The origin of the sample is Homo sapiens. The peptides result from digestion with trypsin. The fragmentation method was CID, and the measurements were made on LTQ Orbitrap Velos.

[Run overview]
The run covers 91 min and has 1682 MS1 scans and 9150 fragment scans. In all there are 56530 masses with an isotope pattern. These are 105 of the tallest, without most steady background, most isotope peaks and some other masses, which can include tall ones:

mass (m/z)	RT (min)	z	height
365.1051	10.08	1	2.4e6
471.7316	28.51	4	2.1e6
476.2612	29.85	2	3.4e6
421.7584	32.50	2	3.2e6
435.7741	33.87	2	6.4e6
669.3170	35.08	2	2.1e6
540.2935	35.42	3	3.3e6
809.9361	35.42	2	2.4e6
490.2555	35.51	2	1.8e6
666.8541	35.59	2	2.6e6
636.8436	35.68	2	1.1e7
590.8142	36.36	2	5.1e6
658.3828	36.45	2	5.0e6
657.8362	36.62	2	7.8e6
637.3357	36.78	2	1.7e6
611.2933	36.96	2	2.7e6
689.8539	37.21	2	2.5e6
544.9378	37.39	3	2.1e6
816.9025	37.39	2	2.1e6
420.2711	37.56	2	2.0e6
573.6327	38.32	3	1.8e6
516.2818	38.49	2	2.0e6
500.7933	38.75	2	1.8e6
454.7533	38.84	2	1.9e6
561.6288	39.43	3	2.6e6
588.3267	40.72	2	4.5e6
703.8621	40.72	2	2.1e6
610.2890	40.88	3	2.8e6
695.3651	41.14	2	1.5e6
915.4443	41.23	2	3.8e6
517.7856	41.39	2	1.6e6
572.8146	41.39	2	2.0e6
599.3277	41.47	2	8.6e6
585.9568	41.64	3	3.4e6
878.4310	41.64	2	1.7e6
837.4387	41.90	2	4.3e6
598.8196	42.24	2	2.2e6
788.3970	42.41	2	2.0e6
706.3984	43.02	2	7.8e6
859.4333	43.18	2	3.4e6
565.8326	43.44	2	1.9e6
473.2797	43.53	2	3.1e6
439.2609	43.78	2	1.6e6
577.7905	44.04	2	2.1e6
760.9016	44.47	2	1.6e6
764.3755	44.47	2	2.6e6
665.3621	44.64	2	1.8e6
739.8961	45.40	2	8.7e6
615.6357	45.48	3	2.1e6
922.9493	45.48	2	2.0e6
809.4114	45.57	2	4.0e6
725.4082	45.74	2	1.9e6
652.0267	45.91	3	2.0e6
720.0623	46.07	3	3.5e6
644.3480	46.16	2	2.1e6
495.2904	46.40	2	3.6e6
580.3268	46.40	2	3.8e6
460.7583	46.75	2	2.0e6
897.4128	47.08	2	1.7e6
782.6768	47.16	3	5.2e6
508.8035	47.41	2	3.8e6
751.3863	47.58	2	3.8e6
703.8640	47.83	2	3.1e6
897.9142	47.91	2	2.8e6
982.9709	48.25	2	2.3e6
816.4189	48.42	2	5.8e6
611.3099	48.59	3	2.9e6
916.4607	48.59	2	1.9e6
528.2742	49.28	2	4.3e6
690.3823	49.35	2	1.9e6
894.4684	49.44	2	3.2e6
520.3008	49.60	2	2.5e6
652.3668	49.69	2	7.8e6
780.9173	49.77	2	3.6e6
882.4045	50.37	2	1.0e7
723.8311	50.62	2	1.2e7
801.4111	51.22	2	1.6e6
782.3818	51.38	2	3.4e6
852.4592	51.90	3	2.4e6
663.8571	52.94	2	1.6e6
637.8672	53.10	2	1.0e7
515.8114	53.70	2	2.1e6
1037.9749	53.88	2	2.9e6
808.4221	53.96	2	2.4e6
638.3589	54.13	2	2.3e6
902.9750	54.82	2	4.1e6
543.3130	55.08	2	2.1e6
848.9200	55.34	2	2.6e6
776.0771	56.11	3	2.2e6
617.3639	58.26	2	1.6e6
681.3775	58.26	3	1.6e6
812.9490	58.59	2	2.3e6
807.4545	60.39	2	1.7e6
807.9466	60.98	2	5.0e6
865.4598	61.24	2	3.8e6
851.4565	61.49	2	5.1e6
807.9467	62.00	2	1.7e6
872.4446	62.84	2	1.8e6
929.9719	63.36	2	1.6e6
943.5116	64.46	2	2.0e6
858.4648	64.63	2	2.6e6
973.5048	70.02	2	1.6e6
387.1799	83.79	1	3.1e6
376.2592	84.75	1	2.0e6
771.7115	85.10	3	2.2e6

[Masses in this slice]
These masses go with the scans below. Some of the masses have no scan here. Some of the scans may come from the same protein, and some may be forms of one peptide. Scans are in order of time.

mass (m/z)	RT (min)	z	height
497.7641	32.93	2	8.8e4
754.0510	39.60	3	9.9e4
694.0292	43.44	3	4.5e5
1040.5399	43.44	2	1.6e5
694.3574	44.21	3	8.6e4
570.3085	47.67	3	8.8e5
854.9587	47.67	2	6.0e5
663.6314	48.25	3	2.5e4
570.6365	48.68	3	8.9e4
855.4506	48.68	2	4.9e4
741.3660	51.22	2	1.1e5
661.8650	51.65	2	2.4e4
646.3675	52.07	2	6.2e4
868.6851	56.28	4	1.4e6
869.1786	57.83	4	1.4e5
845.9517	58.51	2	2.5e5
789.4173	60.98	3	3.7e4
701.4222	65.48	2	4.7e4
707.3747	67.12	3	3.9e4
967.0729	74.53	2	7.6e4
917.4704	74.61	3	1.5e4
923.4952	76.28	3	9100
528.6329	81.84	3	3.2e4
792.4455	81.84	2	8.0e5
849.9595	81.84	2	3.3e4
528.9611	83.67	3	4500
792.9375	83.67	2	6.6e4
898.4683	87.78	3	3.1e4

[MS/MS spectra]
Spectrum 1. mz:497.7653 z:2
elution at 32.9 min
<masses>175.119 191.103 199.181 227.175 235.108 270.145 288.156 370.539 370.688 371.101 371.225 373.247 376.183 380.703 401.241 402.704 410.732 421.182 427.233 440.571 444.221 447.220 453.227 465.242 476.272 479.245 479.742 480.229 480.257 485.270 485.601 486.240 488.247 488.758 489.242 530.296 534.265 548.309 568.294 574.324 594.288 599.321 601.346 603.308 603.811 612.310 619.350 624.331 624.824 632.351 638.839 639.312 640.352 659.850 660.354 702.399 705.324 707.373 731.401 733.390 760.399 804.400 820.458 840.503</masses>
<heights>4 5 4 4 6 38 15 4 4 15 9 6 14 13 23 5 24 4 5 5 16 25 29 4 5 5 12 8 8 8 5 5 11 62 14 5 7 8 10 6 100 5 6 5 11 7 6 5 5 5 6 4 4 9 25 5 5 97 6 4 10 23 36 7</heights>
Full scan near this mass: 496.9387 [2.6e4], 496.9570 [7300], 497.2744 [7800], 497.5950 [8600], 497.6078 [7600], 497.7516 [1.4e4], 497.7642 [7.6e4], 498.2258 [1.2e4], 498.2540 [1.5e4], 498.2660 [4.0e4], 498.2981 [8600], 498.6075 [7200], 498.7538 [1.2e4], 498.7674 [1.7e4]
Peak assignments: 376.183 (y4), 447.220 (y5), 594.288 (y6), 707.373 (y7), 820.458 (y8), 410.732 (y8^2), 288.156 (b3), 401.241 (b4), 548.309 (b5), 619.350 (b6), 733.390 (b8), 270.145 (b3-H2O), 530.296 (b5-H2O), 373.247 (a4), 488.758 (precursor-H2O^2), 199.181 (int. II-CO), 227.175 (int. II)
Possible peptides:
1. SSIIFAGGDK [0.99]

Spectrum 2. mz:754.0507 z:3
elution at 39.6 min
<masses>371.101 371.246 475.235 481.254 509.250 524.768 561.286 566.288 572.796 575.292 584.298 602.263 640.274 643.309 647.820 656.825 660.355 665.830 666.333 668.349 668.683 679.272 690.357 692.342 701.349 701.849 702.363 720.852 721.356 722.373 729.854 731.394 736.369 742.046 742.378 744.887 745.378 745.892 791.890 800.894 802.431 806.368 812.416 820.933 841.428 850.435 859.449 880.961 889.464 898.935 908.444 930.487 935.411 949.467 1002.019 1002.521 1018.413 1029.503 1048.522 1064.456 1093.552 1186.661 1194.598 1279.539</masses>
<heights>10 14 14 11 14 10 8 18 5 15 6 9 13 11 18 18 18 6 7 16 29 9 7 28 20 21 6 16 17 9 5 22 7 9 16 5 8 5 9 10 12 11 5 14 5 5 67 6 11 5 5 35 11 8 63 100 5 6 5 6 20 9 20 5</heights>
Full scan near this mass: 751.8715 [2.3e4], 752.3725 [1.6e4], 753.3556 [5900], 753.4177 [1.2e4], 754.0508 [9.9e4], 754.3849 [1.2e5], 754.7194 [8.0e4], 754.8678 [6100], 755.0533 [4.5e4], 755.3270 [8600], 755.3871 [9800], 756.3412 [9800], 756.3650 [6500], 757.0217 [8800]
Peak assignments: 561.286 (y5), 660.355 (y6), 731.394 (y7), 802.431 (y8), 859.449 (y9), 930.487 (y10), 1093.552 (y11), 1194.598 (y12), 820.933 (y16^2), 889.464 (y17^2), 1002.019 (y19^2), 668.349 (y19^3), 584.298 (b10^2), 665.830 (b11^2), 701.349 (b12^2), 729.854 (b13^2), 800.894 (b15^2), 850.435 (b16^2), 602.263 (b5-H2O), 949.467 (b8-H2O), 475.235 (b8-H2O^2), 1048.522 (b9-H2O), 524.768 (b9-H2O^2), 575.292 (b10-H2O^2), 656.825 (b11-H2O^2), 692.342 (b12-H2O^2), 720.852 (b13-H2O^2), 791.890 (b15-H2O^2), 898.935 (b17-H2O^2), 666.333 (b11^2 M+1), 668.683 (y19^3 M+1), 701.849 (b12^2 M+1), 721.356 (b13-H2O^2 M+1), 1002.521 (y19^2 M+1)
Possible peptides:
1. EQPQHPLHVTYAGAAVDELGK [0.99]

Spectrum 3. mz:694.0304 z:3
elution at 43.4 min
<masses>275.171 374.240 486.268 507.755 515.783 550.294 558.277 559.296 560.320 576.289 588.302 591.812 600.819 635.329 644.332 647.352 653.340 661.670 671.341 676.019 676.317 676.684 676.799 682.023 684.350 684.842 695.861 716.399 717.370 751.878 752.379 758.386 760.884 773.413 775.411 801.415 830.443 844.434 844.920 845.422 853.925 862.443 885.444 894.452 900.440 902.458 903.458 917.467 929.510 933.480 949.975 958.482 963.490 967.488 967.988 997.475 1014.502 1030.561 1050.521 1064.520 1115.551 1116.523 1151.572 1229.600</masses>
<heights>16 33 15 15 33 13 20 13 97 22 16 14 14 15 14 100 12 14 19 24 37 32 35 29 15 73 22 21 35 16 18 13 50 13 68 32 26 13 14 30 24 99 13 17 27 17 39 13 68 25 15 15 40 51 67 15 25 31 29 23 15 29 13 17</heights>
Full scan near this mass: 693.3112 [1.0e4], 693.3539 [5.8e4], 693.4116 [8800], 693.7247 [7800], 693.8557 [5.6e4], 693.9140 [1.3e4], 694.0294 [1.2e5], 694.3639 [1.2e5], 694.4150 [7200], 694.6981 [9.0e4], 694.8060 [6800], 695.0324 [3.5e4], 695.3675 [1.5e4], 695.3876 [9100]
Peak assignments: 275.171 (y2), 374.240 (y3), 560.320 (y4), 647.352 (y5), 775.411 (y6), 862.443 (y7), 963.490 (y8), 1050.521 (y9), 1151.572 (y10), 576.289 (y10^2), 716.399 (b6), 773.413 (b7), 830.443 (b8), 929.510 (b9), 1030.561 (b10), 515.783 (b10^2), 559.296 (b11^2), 653.340 (b13^2), 717.370 (b14^2), 760.884 (b15^2), 853.925 (b16^2), 903.458 (b17^2), 967.488 (b18^2), 758.386 (y6-NH3), 844.434 (y7-H2O), 845.422 (y7-NH3), 967.988 (y18-NH3^2), 550.294 (b11-H2O^2), 600.819 (b12-H2O^2), 644.332 (b13-H2O^2), 751.878 (b15-H2O^2), 844.920 (b16-H2O^2), 894.452 (b17-H2O^2), 958.482 (b18-H2O^2), 588.302 (int. PTEFI), 752.379 (b15-H2O^2 M+1)
Possible peptides:
1. KPTEFIGGVTSTSQSWVQK [0.99]

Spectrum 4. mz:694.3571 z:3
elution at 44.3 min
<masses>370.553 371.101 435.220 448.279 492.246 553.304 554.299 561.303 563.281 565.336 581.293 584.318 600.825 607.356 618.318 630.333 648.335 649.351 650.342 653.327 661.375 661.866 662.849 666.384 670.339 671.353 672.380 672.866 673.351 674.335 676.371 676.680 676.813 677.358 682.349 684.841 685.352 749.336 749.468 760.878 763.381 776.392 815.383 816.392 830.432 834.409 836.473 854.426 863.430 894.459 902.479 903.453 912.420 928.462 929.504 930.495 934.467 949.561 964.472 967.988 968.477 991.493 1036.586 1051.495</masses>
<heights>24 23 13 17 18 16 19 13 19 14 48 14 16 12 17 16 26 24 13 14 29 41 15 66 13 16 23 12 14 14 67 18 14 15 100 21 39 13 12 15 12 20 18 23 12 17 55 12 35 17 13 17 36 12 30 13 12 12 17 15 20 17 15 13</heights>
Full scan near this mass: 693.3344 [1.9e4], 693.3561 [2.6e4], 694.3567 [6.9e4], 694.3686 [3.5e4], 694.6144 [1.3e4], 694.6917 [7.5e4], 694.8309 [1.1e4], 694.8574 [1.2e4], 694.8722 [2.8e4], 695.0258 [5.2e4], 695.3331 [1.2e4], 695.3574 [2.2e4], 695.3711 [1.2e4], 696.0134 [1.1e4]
Against scan 3, this peptide measures about 0.98 Da heavier. The peaks in common include that scan's b8, b9, b13^2, b15^2 and b17^2. Shifted by that mass, divided by the ion's charge: scan 3's b18^2 to 967.988, y4 to 561.303, y5 to 648.335, y6 to 776.392, y7 to 863.430.
Peak assignments: 561.303 (y4), 648.335 (y5), 776.392 (y6), 863.430 (y7), 964.472 (y8), 1051.495 (y9), 928.462 (y17^2), 830.432 (b8), 929.504 (b9), 653.327 (b13^2), 760.878 (b15^2), 903.453 (b17^2), 967.988 (b18^2), 630.333 (y5-H2O), 674.335 (y13-H2O^2), 968.477 (y18-NH3^2), 600.825 (b12-H2O^2), 894.459 (b17-H2O^2)
Possible peptides:
1. KPTEFIGGVTSTSQSWVQ[Deamidated]K [0.85]

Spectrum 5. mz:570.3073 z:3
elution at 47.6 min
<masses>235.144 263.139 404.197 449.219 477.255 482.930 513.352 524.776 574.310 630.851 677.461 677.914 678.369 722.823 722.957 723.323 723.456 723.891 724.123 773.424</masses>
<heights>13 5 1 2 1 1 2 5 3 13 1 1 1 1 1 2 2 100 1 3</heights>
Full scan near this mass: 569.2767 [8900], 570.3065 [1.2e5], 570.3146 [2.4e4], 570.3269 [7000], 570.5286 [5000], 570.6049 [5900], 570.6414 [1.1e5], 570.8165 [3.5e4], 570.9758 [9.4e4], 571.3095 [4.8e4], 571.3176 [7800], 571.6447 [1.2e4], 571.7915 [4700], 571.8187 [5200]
Peak assignments: 513.352 (y4), 524.776 (y8^2), 574.310 (y9^2), 630.851 (y10^2), 723.891 (y11^2), 482.930 (y11^3), 773.424 (y12^2), 263.139 (b2), 449.219 (b3), 235.144 (a2)
Possible peptides:
1. YVWLVYEQDRPLK [0.99]

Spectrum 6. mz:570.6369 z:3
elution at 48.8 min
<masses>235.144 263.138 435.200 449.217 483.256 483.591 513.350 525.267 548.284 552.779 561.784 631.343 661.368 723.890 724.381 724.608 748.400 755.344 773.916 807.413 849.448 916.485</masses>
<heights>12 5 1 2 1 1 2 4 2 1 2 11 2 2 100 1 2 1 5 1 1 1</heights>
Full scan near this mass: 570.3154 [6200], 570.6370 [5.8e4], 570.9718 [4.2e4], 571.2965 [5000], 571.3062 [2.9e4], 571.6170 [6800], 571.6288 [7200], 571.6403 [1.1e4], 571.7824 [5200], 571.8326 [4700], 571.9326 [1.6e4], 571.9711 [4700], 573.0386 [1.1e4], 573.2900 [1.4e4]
Against scan 5, this peptide measures about 0.99 Da heavier. Recurring here: scan 5's b2, b3 and y4. Moved by the same mass, divided by the ion's charge: scan 5's y8^2 to 525.267, y10^2 to 631.343, y11^2 to 724.381, y11^3 to 483.256, y12^2 to 773.916.
Peak assignments: 513.350 (y4), 525.267 (y8^2), 631.343 (y10^2), 724.381 (y11^2), 483.256 (y11^3), 773.916 (y12^2), 263.138 (b2), 449.217 (b3), 661.368 (b5), 235.144 (a2), 483.591 (y11^3 M+1)
Possible peptides:
1. YVWLVYEQ[Deamidated]DRPLK [0.85]

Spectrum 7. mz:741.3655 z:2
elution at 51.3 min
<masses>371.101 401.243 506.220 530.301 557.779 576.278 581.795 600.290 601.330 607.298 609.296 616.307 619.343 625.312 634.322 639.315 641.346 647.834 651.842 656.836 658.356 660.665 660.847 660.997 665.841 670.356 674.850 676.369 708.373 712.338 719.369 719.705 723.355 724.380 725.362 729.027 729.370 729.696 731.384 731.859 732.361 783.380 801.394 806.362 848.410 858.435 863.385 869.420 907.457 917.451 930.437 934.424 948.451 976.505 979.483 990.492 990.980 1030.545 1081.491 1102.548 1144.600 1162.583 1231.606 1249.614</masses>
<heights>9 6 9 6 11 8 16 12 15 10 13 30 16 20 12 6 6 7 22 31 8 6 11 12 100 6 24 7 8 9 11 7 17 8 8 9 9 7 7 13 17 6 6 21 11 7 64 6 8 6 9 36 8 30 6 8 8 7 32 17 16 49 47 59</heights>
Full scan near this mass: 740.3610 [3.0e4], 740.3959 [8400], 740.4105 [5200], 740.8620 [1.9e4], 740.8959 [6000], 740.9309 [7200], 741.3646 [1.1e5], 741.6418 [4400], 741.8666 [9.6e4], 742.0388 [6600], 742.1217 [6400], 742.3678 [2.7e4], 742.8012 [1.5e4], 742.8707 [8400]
Against scan 1, this peptide measures about 487.20 Da heavier. Shared peaks include that scan's b6. Moved by the same mass: that scan's y4 to 863.385 (y8 here), y5 to 934.424 (y9 here), y6 to 1081.491 (y10 here).
Peak assignments: 506.220 (y4), 634.322 (y5), 806.362 (y7), 863.385 (y8), 934.424 (y9), 1081.491 (y10), 619.343 (b6), 676.369 (b7), 848.410 (b9), 976.505 (b10), 1162.583 (b11), 581.795 (b11^2), 1249.614 (b12), 625.312 (b12^2), 674.850 (b13^2), 616.307 (y5-H2O), 601.330 (b6-H2O), 658.356 (b7-H2O), 1231.606 (b12-H2O), 665.841 (b13-H2O^2), 732.361 (precursor-H2O^2)
Possible peptides:
1. SSIIFAGGDKWSVD [0.99]

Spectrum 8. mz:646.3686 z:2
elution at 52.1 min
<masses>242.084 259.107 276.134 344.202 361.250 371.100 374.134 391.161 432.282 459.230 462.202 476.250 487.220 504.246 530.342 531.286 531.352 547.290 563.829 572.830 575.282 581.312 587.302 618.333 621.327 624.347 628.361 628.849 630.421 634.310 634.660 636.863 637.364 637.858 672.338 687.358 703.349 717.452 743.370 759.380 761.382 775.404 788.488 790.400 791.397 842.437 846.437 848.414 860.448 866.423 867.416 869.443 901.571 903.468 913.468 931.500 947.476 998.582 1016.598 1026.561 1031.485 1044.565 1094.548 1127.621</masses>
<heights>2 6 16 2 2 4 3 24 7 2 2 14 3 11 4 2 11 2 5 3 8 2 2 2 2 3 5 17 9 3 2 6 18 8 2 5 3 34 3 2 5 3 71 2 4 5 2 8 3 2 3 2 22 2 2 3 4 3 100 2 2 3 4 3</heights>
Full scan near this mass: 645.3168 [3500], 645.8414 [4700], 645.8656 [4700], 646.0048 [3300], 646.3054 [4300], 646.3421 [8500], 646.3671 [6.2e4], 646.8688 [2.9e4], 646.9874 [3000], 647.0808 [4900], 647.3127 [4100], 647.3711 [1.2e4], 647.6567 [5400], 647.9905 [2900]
Peak assignments: 432.282 (y4), 788.488 (y7), 901.571 (y8), 391.161 (b3), 504.246 (b4), 860.448 (b7), 1044.565 (b9), 374.134 (b3-NH3), 487.220 (b4-NH3), 842.437 (b7-H2O), 1026.561 (b9-H2O), 476.250 (a4), 637.364 (precursor-H2O^2), 637.858 (precursor-NH3^2)
Possible peptides:
1. NFEIKVEALTK [0.65]
2. NFIEKEVALTK [0.05]

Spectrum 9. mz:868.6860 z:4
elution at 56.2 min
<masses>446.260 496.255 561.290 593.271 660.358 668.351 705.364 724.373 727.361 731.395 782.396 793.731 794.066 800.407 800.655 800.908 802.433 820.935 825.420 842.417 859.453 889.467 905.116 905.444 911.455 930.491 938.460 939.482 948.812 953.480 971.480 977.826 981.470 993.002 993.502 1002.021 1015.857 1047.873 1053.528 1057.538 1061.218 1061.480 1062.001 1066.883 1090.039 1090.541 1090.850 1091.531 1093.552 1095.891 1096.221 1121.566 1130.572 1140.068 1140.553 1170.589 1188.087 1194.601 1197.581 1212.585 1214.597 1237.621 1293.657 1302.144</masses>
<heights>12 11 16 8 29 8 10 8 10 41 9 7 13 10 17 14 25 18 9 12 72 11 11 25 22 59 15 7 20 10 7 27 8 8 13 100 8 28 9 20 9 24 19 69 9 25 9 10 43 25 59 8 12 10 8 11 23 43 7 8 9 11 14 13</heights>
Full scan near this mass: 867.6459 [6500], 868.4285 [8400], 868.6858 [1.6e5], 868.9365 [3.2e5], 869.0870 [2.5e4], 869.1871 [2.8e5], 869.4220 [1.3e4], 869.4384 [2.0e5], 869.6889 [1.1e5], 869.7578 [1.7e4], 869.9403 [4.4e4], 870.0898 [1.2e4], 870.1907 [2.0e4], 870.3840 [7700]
Compared with scan 2, the neutral mass is about 1211.58 Da heavier. Shared peaks include that scan's y9, y10, y11, y12, y16^2, y17^2, y19^2 and y19^3.
Peak assignments: 446.260 (y4), 561.290 (y5), 660.358 (y6), 731.395 (y7), 802.433 (y8), 859.453 (y9), 930.491 (y10), 1093.552 (y11), 1194.601 (y12), 820.935 (y16^2), 889.467 (y17^2), 1002.021 (y19^2), 668.351 (y19^3), 1130.572 (y21^2), 1188.087 (y22^2), 1237.621 (y23^2), 825.420 (y23^3), 1302.144 (y24^2), 948.812 (y26^3), 977.826 (y27^3), 1047.873 (y29^3), 1066.883 (y30^3), 800.407 (y30^4), 1095.891 (y31^3), 1212.585 (b11), 1090.039 (b19^2), 793.731 (b21^3), 993.502 (y19-NH3^2), 1057.538 (y20-NH3^2), 1121.566 (y21-H2O^2), 981.470 (b9-NH3), 794.066 (b21^3 M+1), 800.655 (y30^4 M+1), 800.908 (y30^4 M+2), 1096.221 (y31^3 M+1)
Possible peptides:
1. WSGPLSLQEVDEQPQHPLHVTYAGAAVDELGK [0.99]

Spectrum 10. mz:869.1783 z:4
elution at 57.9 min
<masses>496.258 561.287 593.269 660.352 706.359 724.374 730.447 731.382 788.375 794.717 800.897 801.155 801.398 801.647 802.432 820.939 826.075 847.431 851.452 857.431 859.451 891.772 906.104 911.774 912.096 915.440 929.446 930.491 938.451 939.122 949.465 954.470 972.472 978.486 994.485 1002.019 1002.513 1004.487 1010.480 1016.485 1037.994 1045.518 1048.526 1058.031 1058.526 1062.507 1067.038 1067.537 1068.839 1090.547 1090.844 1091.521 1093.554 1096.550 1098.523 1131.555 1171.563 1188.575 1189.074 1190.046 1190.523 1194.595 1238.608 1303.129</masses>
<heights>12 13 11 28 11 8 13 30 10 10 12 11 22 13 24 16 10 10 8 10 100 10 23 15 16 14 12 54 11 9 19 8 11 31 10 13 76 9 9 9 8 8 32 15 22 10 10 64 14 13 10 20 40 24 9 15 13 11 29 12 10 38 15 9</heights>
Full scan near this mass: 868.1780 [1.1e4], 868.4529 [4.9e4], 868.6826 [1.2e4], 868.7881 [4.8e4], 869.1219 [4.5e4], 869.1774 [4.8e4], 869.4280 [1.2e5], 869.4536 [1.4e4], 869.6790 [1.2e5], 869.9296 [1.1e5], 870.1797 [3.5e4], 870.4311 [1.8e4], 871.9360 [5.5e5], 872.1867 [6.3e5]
Relative to scan 9, the neutral mass is about 1.97 Da heavier. The peaks in common include that scan's y5, y6, y8, y9, y10, y11, y12 and y16^2. Moved by the same mass, divided by the ion's charge: scan 9's y21^2 to 1131.555, y22^2 to 1189.074, y23^2 to 1238.608, y23^3 to 826.075, y24^2 to 1303.129.
Peak assignments: 561.287 (y5), 660.352 (y6), 802.432 (y8), 859.451 (y9), 930.491 (y10), 1093.554 (y11), 1194.595 (y12), 820.939 (y16^2), 1002.513 (y19^2), 1067.038 (y20^2), 1131.555 (y21^2), 1189.074 (y22^2), 1238.608 (y23^2), 826.075 (y23^3), 1303.129 (y24^2), 911.774 (y25^3), 949.465 (y26^3), 978.486 (y27^3), 1048.526 (y29^3), 1067.537 (y30^3), 800.897 (y30^4), 1096.550 (y31^3), 1090.844 (b30^3), 1058.031 (y20-H2O^2), 1058.526 (y20-NH3^2), 851.452 (b8-H2O), 801.155 (y30^4 M+1), 801.398 (y30^4 M+2), 801.647 (y30^4 M+3)
Possible peptides:
1. WSGPLSLQEVDEQ[Deamidated]PQ[Deamidated]HPLHVTYAGAAVDELGK [0.98]

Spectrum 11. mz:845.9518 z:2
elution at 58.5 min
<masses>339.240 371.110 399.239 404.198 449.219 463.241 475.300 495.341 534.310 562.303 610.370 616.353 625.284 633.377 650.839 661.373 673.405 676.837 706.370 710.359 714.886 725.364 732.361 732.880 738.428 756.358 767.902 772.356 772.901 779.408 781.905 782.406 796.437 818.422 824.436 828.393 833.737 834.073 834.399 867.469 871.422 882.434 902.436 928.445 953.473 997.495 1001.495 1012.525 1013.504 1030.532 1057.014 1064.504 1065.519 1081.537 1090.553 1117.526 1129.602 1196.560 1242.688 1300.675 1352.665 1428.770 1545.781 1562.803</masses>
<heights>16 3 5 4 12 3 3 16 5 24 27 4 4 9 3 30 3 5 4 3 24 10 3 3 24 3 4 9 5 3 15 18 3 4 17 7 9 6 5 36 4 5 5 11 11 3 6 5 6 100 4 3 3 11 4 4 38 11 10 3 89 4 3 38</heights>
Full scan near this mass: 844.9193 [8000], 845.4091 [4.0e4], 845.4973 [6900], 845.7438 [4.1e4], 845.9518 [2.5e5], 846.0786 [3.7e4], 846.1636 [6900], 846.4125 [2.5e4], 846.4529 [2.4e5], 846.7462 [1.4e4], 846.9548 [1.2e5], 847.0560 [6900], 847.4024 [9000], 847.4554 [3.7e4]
Peak assignments: none
Possible peptides: unknown

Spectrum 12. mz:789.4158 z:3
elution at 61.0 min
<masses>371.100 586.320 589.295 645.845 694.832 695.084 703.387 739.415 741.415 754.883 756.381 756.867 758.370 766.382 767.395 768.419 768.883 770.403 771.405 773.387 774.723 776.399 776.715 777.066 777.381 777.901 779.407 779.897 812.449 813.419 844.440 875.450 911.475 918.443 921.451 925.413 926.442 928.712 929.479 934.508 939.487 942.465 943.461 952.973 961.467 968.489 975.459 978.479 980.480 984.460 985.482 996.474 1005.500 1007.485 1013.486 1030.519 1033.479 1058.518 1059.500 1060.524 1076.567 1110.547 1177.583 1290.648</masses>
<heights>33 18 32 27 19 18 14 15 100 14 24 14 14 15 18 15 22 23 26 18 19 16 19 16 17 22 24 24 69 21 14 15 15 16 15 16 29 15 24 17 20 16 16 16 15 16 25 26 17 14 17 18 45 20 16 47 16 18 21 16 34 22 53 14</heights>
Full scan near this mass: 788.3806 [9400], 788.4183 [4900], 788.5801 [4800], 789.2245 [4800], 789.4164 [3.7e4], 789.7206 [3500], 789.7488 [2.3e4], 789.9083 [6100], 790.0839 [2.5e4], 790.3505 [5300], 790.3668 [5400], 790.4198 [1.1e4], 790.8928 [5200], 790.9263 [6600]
Peak assignments: 741.415 (y7), 812.449 (y8), 1030.519 (y9), 1177.583 (y10), 589.295 (y10^2), 1290.648 (y11), 645.845 (y11^2), 929.479 (b8), 1076.567 (b9), 777.901 (b12^2), 813.419 (b13^2), 1005.500 (b17^2), 1110.547 (b19^2), 1013.486 (y9-NH3), 911.475 (b8-H2O), 586.320 (b10-H2O^2), 768.883 (b12-H2O^2), 961.467 (b16-NH3^2), 996.474 (b17-H2O^2)
Possible peptides:
1. ESKKEDLVFIFW[Dioxidation]APESAPLK [0.40]

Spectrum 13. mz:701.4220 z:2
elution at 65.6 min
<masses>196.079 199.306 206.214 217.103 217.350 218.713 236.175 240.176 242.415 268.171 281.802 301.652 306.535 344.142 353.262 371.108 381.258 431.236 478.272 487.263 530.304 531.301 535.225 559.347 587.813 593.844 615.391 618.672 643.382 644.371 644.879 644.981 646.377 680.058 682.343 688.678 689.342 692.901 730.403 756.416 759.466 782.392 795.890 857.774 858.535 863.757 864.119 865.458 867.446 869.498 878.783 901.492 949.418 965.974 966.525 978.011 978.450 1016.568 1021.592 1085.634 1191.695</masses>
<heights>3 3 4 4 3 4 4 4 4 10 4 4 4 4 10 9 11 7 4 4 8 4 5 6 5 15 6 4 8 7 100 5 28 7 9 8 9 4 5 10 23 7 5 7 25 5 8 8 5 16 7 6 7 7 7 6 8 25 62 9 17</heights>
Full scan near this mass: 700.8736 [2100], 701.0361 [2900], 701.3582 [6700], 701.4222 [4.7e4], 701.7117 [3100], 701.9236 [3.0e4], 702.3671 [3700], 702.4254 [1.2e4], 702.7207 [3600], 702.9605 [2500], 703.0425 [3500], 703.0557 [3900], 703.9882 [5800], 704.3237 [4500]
Peak assignments: 559.347 (y5), 646.377 (y6), 759.466 (y7), 858.535 (y8), 1021.592 (y9), 1191.695 (y11), 644.879 (y12^2), 643.382 (b6), 1085.634 (b10), 615.391 (a6), 692.901 (precursor-NH3^2)
Possible peptides:
1. IPGIYVLSLEIGK [0.99]

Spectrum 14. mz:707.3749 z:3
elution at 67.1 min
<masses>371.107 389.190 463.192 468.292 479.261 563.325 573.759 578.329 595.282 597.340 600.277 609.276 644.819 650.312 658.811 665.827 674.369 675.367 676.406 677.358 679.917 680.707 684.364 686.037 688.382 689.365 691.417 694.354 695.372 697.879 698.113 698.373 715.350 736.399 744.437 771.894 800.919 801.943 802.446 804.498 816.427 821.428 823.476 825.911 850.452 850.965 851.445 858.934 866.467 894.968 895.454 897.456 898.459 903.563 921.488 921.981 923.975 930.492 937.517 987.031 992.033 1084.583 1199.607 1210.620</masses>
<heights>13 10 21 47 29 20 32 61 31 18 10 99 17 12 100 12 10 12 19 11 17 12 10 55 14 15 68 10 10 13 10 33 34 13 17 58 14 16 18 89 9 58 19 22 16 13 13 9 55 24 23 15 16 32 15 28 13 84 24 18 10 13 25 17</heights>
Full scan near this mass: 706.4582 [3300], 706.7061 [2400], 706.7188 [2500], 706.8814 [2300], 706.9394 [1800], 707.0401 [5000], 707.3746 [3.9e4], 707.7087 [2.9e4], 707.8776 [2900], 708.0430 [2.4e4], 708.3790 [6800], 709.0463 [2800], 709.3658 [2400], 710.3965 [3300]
Peak assignments: 479.261 (y4), 578.329 (y5), 691.417 (y6), 804.498 (y7), 903.563 (y8), 679.917 (y12^2), 744.437 (y13^2), 801.943 (y14^2), 866.467 (y15^2), 987.031 (y17^2), 389.190 (b3), 573.759 (b9^2), 609.276 (b10^2), 658.811 (b11^2), 715.350 (b12^2), 771.894 (b13^2), 821.428 (b14^2), 894.968 (b15^2), 930.492 (b16^2), 600.277 (b10-H2O^2), 921.488 (b16-H2O^2), 921.981 (b16-NH3^2), 686.037 (precursor-CH4SO^3), 802.446 (y14^2 M+1)
Possible peptides:
1. M[Oxidation]LQEDELRDAVLLVFANK [0.99]

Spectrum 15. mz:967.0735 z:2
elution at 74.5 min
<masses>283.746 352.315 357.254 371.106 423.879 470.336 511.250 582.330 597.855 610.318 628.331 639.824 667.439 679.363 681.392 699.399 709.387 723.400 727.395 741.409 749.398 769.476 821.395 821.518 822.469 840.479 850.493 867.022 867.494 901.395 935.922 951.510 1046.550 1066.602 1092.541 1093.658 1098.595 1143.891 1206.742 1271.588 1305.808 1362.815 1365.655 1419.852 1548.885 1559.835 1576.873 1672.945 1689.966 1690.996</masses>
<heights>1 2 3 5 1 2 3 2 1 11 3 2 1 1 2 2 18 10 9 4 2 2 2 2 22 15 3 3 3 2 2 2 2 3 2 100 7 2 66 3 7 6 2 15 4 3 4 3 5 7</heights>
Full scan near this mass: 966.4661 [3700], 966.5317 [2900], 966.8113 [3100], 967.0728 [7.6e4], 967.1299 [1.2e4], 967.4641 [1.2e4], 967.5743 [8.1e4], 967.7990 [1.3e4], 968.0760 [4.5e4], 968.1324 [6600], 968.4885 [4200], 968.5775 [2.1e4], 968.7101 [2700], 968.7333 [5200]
Peak assignments: 357.254 (y3), 470.336 (y4), 769.476 (y7), 1093.658 (y10), 1206.742 (y11), 1305.808 (y12), 1362.815 (y13), 1419.852 (y14), 1548.885 (y15), 867.022 (y17^2), 628.331 (b7), 727.395 (b8), 840.479 (b9), 1576.873 (b16), 1689.966 (b17), 610.318 (b7-H2O), 709.387 (b8-H2O), 822.469 (b9-H2O), 1672.945 (b17-NH3), 699.399 (a8)
Possible peptides:
1. VTIAQ[Deamidated]GGVLPNIQ[Deamidated]AVLLPK [0.90]
2. VTIAQ[Deamidated]GGVLPN[Deamidated]IQAVLLPK [0.05]
These differ only in where the modification sits.

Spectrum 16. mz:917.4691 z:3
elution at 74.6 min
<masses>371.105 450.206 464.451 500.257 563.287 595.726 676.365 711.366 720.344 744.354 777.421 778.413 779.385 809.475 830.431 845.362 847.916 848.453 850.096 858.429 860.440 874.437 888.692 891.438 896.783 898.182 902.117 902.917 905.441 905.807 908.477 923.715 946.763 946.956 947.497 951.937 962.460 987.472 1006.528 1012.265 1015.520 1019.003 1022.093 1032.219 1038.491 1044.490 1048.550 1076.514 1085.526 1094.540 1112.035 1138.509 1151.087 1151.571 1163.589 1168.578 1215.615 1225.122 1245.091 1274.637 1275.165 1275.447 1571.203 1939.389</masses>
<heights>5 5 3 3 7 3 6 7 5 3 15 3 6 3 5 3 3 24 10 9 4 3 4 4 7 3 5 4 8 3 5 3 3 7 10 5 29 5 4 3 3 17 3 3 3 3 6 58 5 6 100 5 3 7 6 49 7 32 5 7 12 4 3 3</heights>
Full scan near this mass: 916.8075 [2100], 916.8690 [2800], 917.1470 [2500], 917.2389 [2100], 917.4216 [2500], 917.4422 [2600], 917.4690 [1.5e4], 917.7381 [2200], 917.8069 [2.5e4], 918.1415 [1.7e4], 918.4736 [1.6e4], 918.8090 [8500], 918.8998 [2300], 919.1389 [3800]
Peak assignments: 847.916 (y13^2), 905.441 (y14^2), 962.460 (y15^2), 1019.003 (y16^2), 1076.514 (y17^2), 1112.035 (y18^2), 1168.578 (y19^2), 1225.122 (y20^2), 1274.637 (y21^2), 1215.615 (y9-NH3), 809.475 (b8-H2O)
Possible peptides:
1. TTVLLADINDFN[Deamidated]TVNEIYKQYFK [0.45]
2. TTVLLADINDFNTVN[Deamidated]EIYKQYFK [0.20]
3. TTVLLADINDFNTVNEIYKQ[Deamidated]YFK [0.15]
These differ only in where the modification sits.

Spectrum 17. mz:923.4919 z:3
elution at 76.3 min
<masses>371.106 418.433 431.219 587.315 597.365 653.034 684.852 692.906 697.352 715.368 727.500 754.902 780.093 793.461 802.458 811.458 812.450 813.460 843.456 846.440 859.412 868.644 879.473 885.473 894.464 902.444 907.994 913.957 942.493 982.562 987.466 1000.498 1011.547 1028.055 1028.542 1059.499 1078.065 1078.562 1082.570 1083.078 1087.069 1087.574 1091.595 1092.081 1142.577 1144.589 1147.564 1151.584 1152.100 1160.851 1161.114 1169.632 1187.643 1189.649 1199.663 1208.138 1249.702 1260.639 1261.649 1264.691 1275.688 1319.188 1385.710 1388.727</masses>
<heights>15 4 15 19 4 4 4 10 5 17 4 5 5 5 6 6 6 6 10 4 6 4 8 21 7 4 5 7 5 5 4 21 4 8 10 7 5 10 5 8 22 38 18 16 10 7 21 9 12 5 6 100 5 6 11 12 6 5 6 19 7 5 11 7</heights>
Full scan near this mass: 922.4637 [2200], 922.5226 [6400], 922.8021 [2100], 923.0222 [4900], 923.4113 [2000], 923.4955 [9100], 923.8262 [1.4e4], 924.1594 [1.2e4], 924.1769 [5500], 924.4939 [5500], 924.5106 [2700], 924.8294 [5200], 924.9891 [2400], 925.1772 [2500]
Peak assignments: 431.219 (y4), 587.315 (y5), 715.368 (y6), 885.473 (y8), 1000.498 (y9), 1147.564 (y10), 1260.639 (y11), 1388.727 (y13), 812.450 (b8), 982.562 (b10), 1249.702 (b13), 754.902 (b16^2), 811.458 (b17^2), 942.493 (b19^2), 1091.595 (b22^2), 1169.632 (b23^2), 697.352 (y6-H2O), 913.957 (y18-NH3^2), 802.458 (b17-H2O^2), 1082.570 (b22-H2O^2), 1083.078 (b22-NH3^2), 1161.114 (b23-NH3^2), 1261.649 (y11 M+1)
Possible peptides:
1. TGKPLSVELGPGIMGAIFDGIQRPLSD [0.90]

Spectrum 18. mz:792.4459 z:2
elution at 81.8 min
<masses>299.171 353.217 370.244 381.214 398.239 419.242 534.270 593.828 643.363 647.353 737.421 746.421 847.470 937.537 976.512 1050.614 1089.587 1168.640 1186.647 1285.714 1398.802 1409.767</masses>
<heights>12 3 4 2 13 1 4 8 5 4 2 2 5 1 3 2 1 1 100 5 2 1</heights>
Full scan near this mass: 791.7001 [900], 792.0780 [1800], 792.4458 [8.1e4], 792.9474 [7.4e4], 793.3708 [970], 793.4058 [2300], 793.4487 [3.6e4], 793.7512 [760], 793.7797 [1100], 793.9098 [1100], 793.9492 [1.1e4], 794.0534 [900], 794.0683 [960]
Peak assignments: 419.242 (y3), 534.270 (y4), 647.353 (y5), 746.421 (y6), 847.470 (y7), 976.512 (y8), 1089.587 (y9), 1186.647 (y10), 593.828 (y10^2), 1285.714 (y11), 643.363 (y11^2), 1398.802 (y12), 299.171 (b3), 398.239 (b4), 737.421 (b7), 937.537 (b9), 1050.614 (b10), 1409.767 (b13), 1168.640 (y10-H2O), 381.214 (b4-NH3), 370.244 (a4)
Possible peptides:
1. GQLVPLETVLDMLR [0.99]

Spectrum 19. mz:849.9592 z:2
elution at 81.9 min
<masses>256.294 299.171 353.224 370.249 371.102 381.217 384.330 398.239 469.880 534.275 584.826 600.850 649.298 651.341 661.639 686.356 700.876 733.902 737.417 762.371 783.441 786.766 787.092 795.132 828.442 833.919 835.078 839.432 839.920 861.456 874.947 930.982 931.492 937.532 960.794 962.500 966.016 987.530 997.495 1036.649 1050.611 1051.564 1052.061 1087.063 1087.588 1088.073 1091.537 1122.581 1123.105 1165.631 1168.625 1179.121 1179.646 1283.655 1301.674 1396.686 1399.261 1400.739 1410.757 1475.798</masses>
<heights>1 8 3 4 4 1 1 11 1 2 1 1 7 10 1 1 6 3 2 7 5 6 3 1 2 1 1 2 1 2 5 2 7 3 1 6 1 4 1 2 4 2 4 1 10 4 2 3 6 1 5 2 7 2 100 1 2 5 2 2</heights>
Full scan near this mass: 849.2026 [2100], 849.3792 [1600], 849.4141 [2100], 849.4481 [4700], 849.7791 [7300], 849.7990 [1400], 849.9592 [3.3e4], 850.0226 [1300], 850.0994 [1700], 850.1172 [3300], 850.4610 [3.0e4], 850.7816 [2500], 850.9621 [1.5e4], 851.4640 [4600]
Against scan 18, the neutral mass is about 115.03 Da heavier. Recurring here: scan 18's b3, b4, b7, b9 and b10. Moved by the same mass: scan 18's y3 to 534.275 (y4 here), y4 to 649.298 (y5 here), y5 to 762.371 (y6 here), y6 to 861.456 (y7 here), y7 to 962.500 (y8 here).
Peak assignments: 534.275 (y4), 649.298 (y5), 762.371 (y6), 861.456 (y7), 962.500 (y8), 1091.537 (y9), 1301.674 (y11), 651.341 (y11^2), 1400.739 (y12), 700.876 (y12^2), 299.171 (b3), 398.239 (b4), 737.417 (b7), 937.532 (b9), 1050.611 (b10), 1165.631 (b11), 783.441 (b14^2), 1283.655 (y11-H2O), 381.217 (b4-NH3)
Possible peptides:
1. GQLVPLETVLDMLRD [0.99]

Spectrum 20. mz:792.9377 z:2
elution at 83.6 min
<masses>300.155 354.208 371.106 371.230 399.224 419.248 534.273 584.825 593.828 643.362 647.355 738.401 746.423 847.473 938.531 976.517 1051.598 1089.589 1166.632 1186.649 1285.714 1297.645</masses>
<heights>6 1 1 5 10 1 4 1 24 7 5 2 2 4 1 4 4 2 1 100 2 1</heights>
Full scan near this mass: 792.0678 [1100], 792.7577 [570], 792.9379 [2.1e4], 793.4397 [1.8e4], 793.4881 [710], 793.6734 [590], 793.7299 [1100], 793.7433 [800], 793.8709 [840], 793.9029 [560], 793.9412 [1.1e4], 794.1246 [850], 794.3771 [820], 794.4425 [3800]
Relative to scan 18, this peptide measures about 0.98 Da heavier. The peaks in common include scan 18's y6, y7, y8, y9, y10, y10^2, y11 and y11^2. Shifted by that mass: scan 18's b3 to 300.155, b4 to 399.224, b7 to 738.401, b9 to 938.531, b10 to 1051.598.
Peak assignments: 419.248 (y3), 534.273 (y4), 647.355 (y5), 746.423 (y6), 847.473 (y7), 976.517 (y8), 1089.589 (y9), 1186.649 (y10), 593.828 (y10^2), 1285.714 (y11), 643.362 (y11^2), 300.155 (b3), 399.224 (b4), 738.401 (b7), 938.531 (b9), 1051.598 (b10), 1166.632 (b11), 584.825 (y10-H2O^2), 371.230 (a4)
Possible peptides:
1. GQ[Deamidated]LVPLETVLDMLR [0.95]

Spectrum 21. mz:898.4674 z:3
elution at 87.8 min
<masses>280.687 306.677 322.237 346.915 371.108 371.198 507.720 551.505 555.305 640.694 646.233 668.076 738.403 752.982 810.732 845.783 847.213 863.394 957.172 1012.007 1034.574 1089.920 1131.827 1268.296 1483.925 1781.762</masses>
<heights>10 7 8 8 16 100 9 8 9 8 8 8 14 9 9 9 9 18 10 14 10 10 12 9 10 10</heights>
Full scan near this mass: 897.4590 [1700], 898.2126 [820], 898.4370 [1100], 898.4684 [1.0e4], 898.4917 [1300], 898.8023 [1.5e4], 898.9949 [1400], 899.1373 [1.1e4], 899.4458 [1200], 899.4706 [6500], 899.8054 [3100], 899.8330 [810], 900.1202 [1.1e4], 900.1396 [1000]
Peak assignments: none
Possible peptides: unidentified

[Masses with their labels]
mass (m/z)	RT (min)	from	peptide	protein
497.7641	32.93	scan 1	SSIIFAGGDK	NEGR1
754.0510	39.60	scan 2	EQPQHPLHVTYAGAAVDELGK	PEBP1
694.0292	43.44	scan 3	KPTEFIGGVTSTSQSWVQK	EPB41L3
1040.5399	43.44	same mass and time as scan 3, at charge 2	KPTEFIGGVTSTSQSWVQK	EPB41L3
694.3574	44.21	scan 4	KPTEFIGGVTSTSQSWVQ[Deamidated]K	EPB41L3
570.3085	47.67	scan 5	YVWLVYEQDRPLK	PEBP1
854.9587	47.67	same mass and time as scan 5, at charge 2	YVWLVYEQDRPLK	PEBP1
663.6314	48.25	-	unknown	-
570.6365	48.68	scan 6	YVWLVYEQ[Deamidated]DRPLK	PEBP1
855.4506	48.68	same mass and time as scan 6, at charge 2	YVWLVYEQ[Deamidated]DRPLK	PEBP1
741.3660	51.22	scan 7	SSIIFAGGDKWSVD	NEGR1
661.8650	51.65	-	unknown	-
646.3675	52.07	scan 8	NFEIKVEALTK (uncertain)	-
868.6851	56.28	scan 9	WSGPLSLQEVDEQPQHPLHVTYAGAAVDELGK	PEBP1
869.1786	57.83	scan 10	WSGPLSLQEVDEQ[Deamidated]PQ[Deamidated]HPLHVTYAGAAVDELGK	PEBP1
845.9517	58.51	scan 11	unknown	-
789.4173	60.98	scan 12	ESKKEDLVFIFW[Dioxidation]APESAPLK (only a guess)	CFL1 (or a close relative), if the peptide is right
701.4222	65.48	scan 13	IPGIYVLSLEIGK	PPT1
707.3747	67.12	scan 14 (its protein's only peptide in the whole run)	M[Oxidation]LQEDELRDAVLLVFANK	ARF5 (rests on one peptide)
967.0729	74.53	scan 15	VTIAQ[Deamidated]GGVLPNIQ[Deamidated]AVLLPK (site uncertain)	H2AC6 (or a close relative)
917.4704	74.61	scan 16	TTVLLADINDFN[Deamidated]TVNEIYKQYFK (site uncertain)	RIDA
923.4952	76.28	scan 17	TGKPLSVELGPGIMGAIFDGIQRPLSD	ATP6V1A
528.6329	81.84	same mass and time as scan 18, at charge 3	GQLVPLETVLDMLR	AK1
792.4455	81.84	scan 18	GQLVPLETVLDMLR	AK1
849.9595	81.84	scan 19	GQLVPLETVLDMLRD	AK1
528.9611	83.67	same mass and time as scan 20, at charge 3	GQ[Deamidated]LVPLETVLDMLR	AK1
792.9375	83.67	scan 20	GQ[Deamidated]LVPLETVLDMLR	AK1
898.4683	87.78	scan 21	unknown	-

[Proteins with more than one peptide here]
- Scans 1 and 7: 2 peptides of Neuronal growth regulator 1 (NEGR1, Q7Z3B1). These scans cover residues 75-88 of its 354 residues.
- Scans 2, 5, 6, 9 and 10: 3 peptides of Phosphatidylethanolamine-binding protein 1 (PEBP1, P30086). These scans cover residues 8-39 and 120-132 of its 187 residues.
- Scans 18, 19 and 20: 2 peptides of Adenylate kinase isoenzyme 1 (AK1, P00568). These scans cover residues 64-78 of its 194 residues.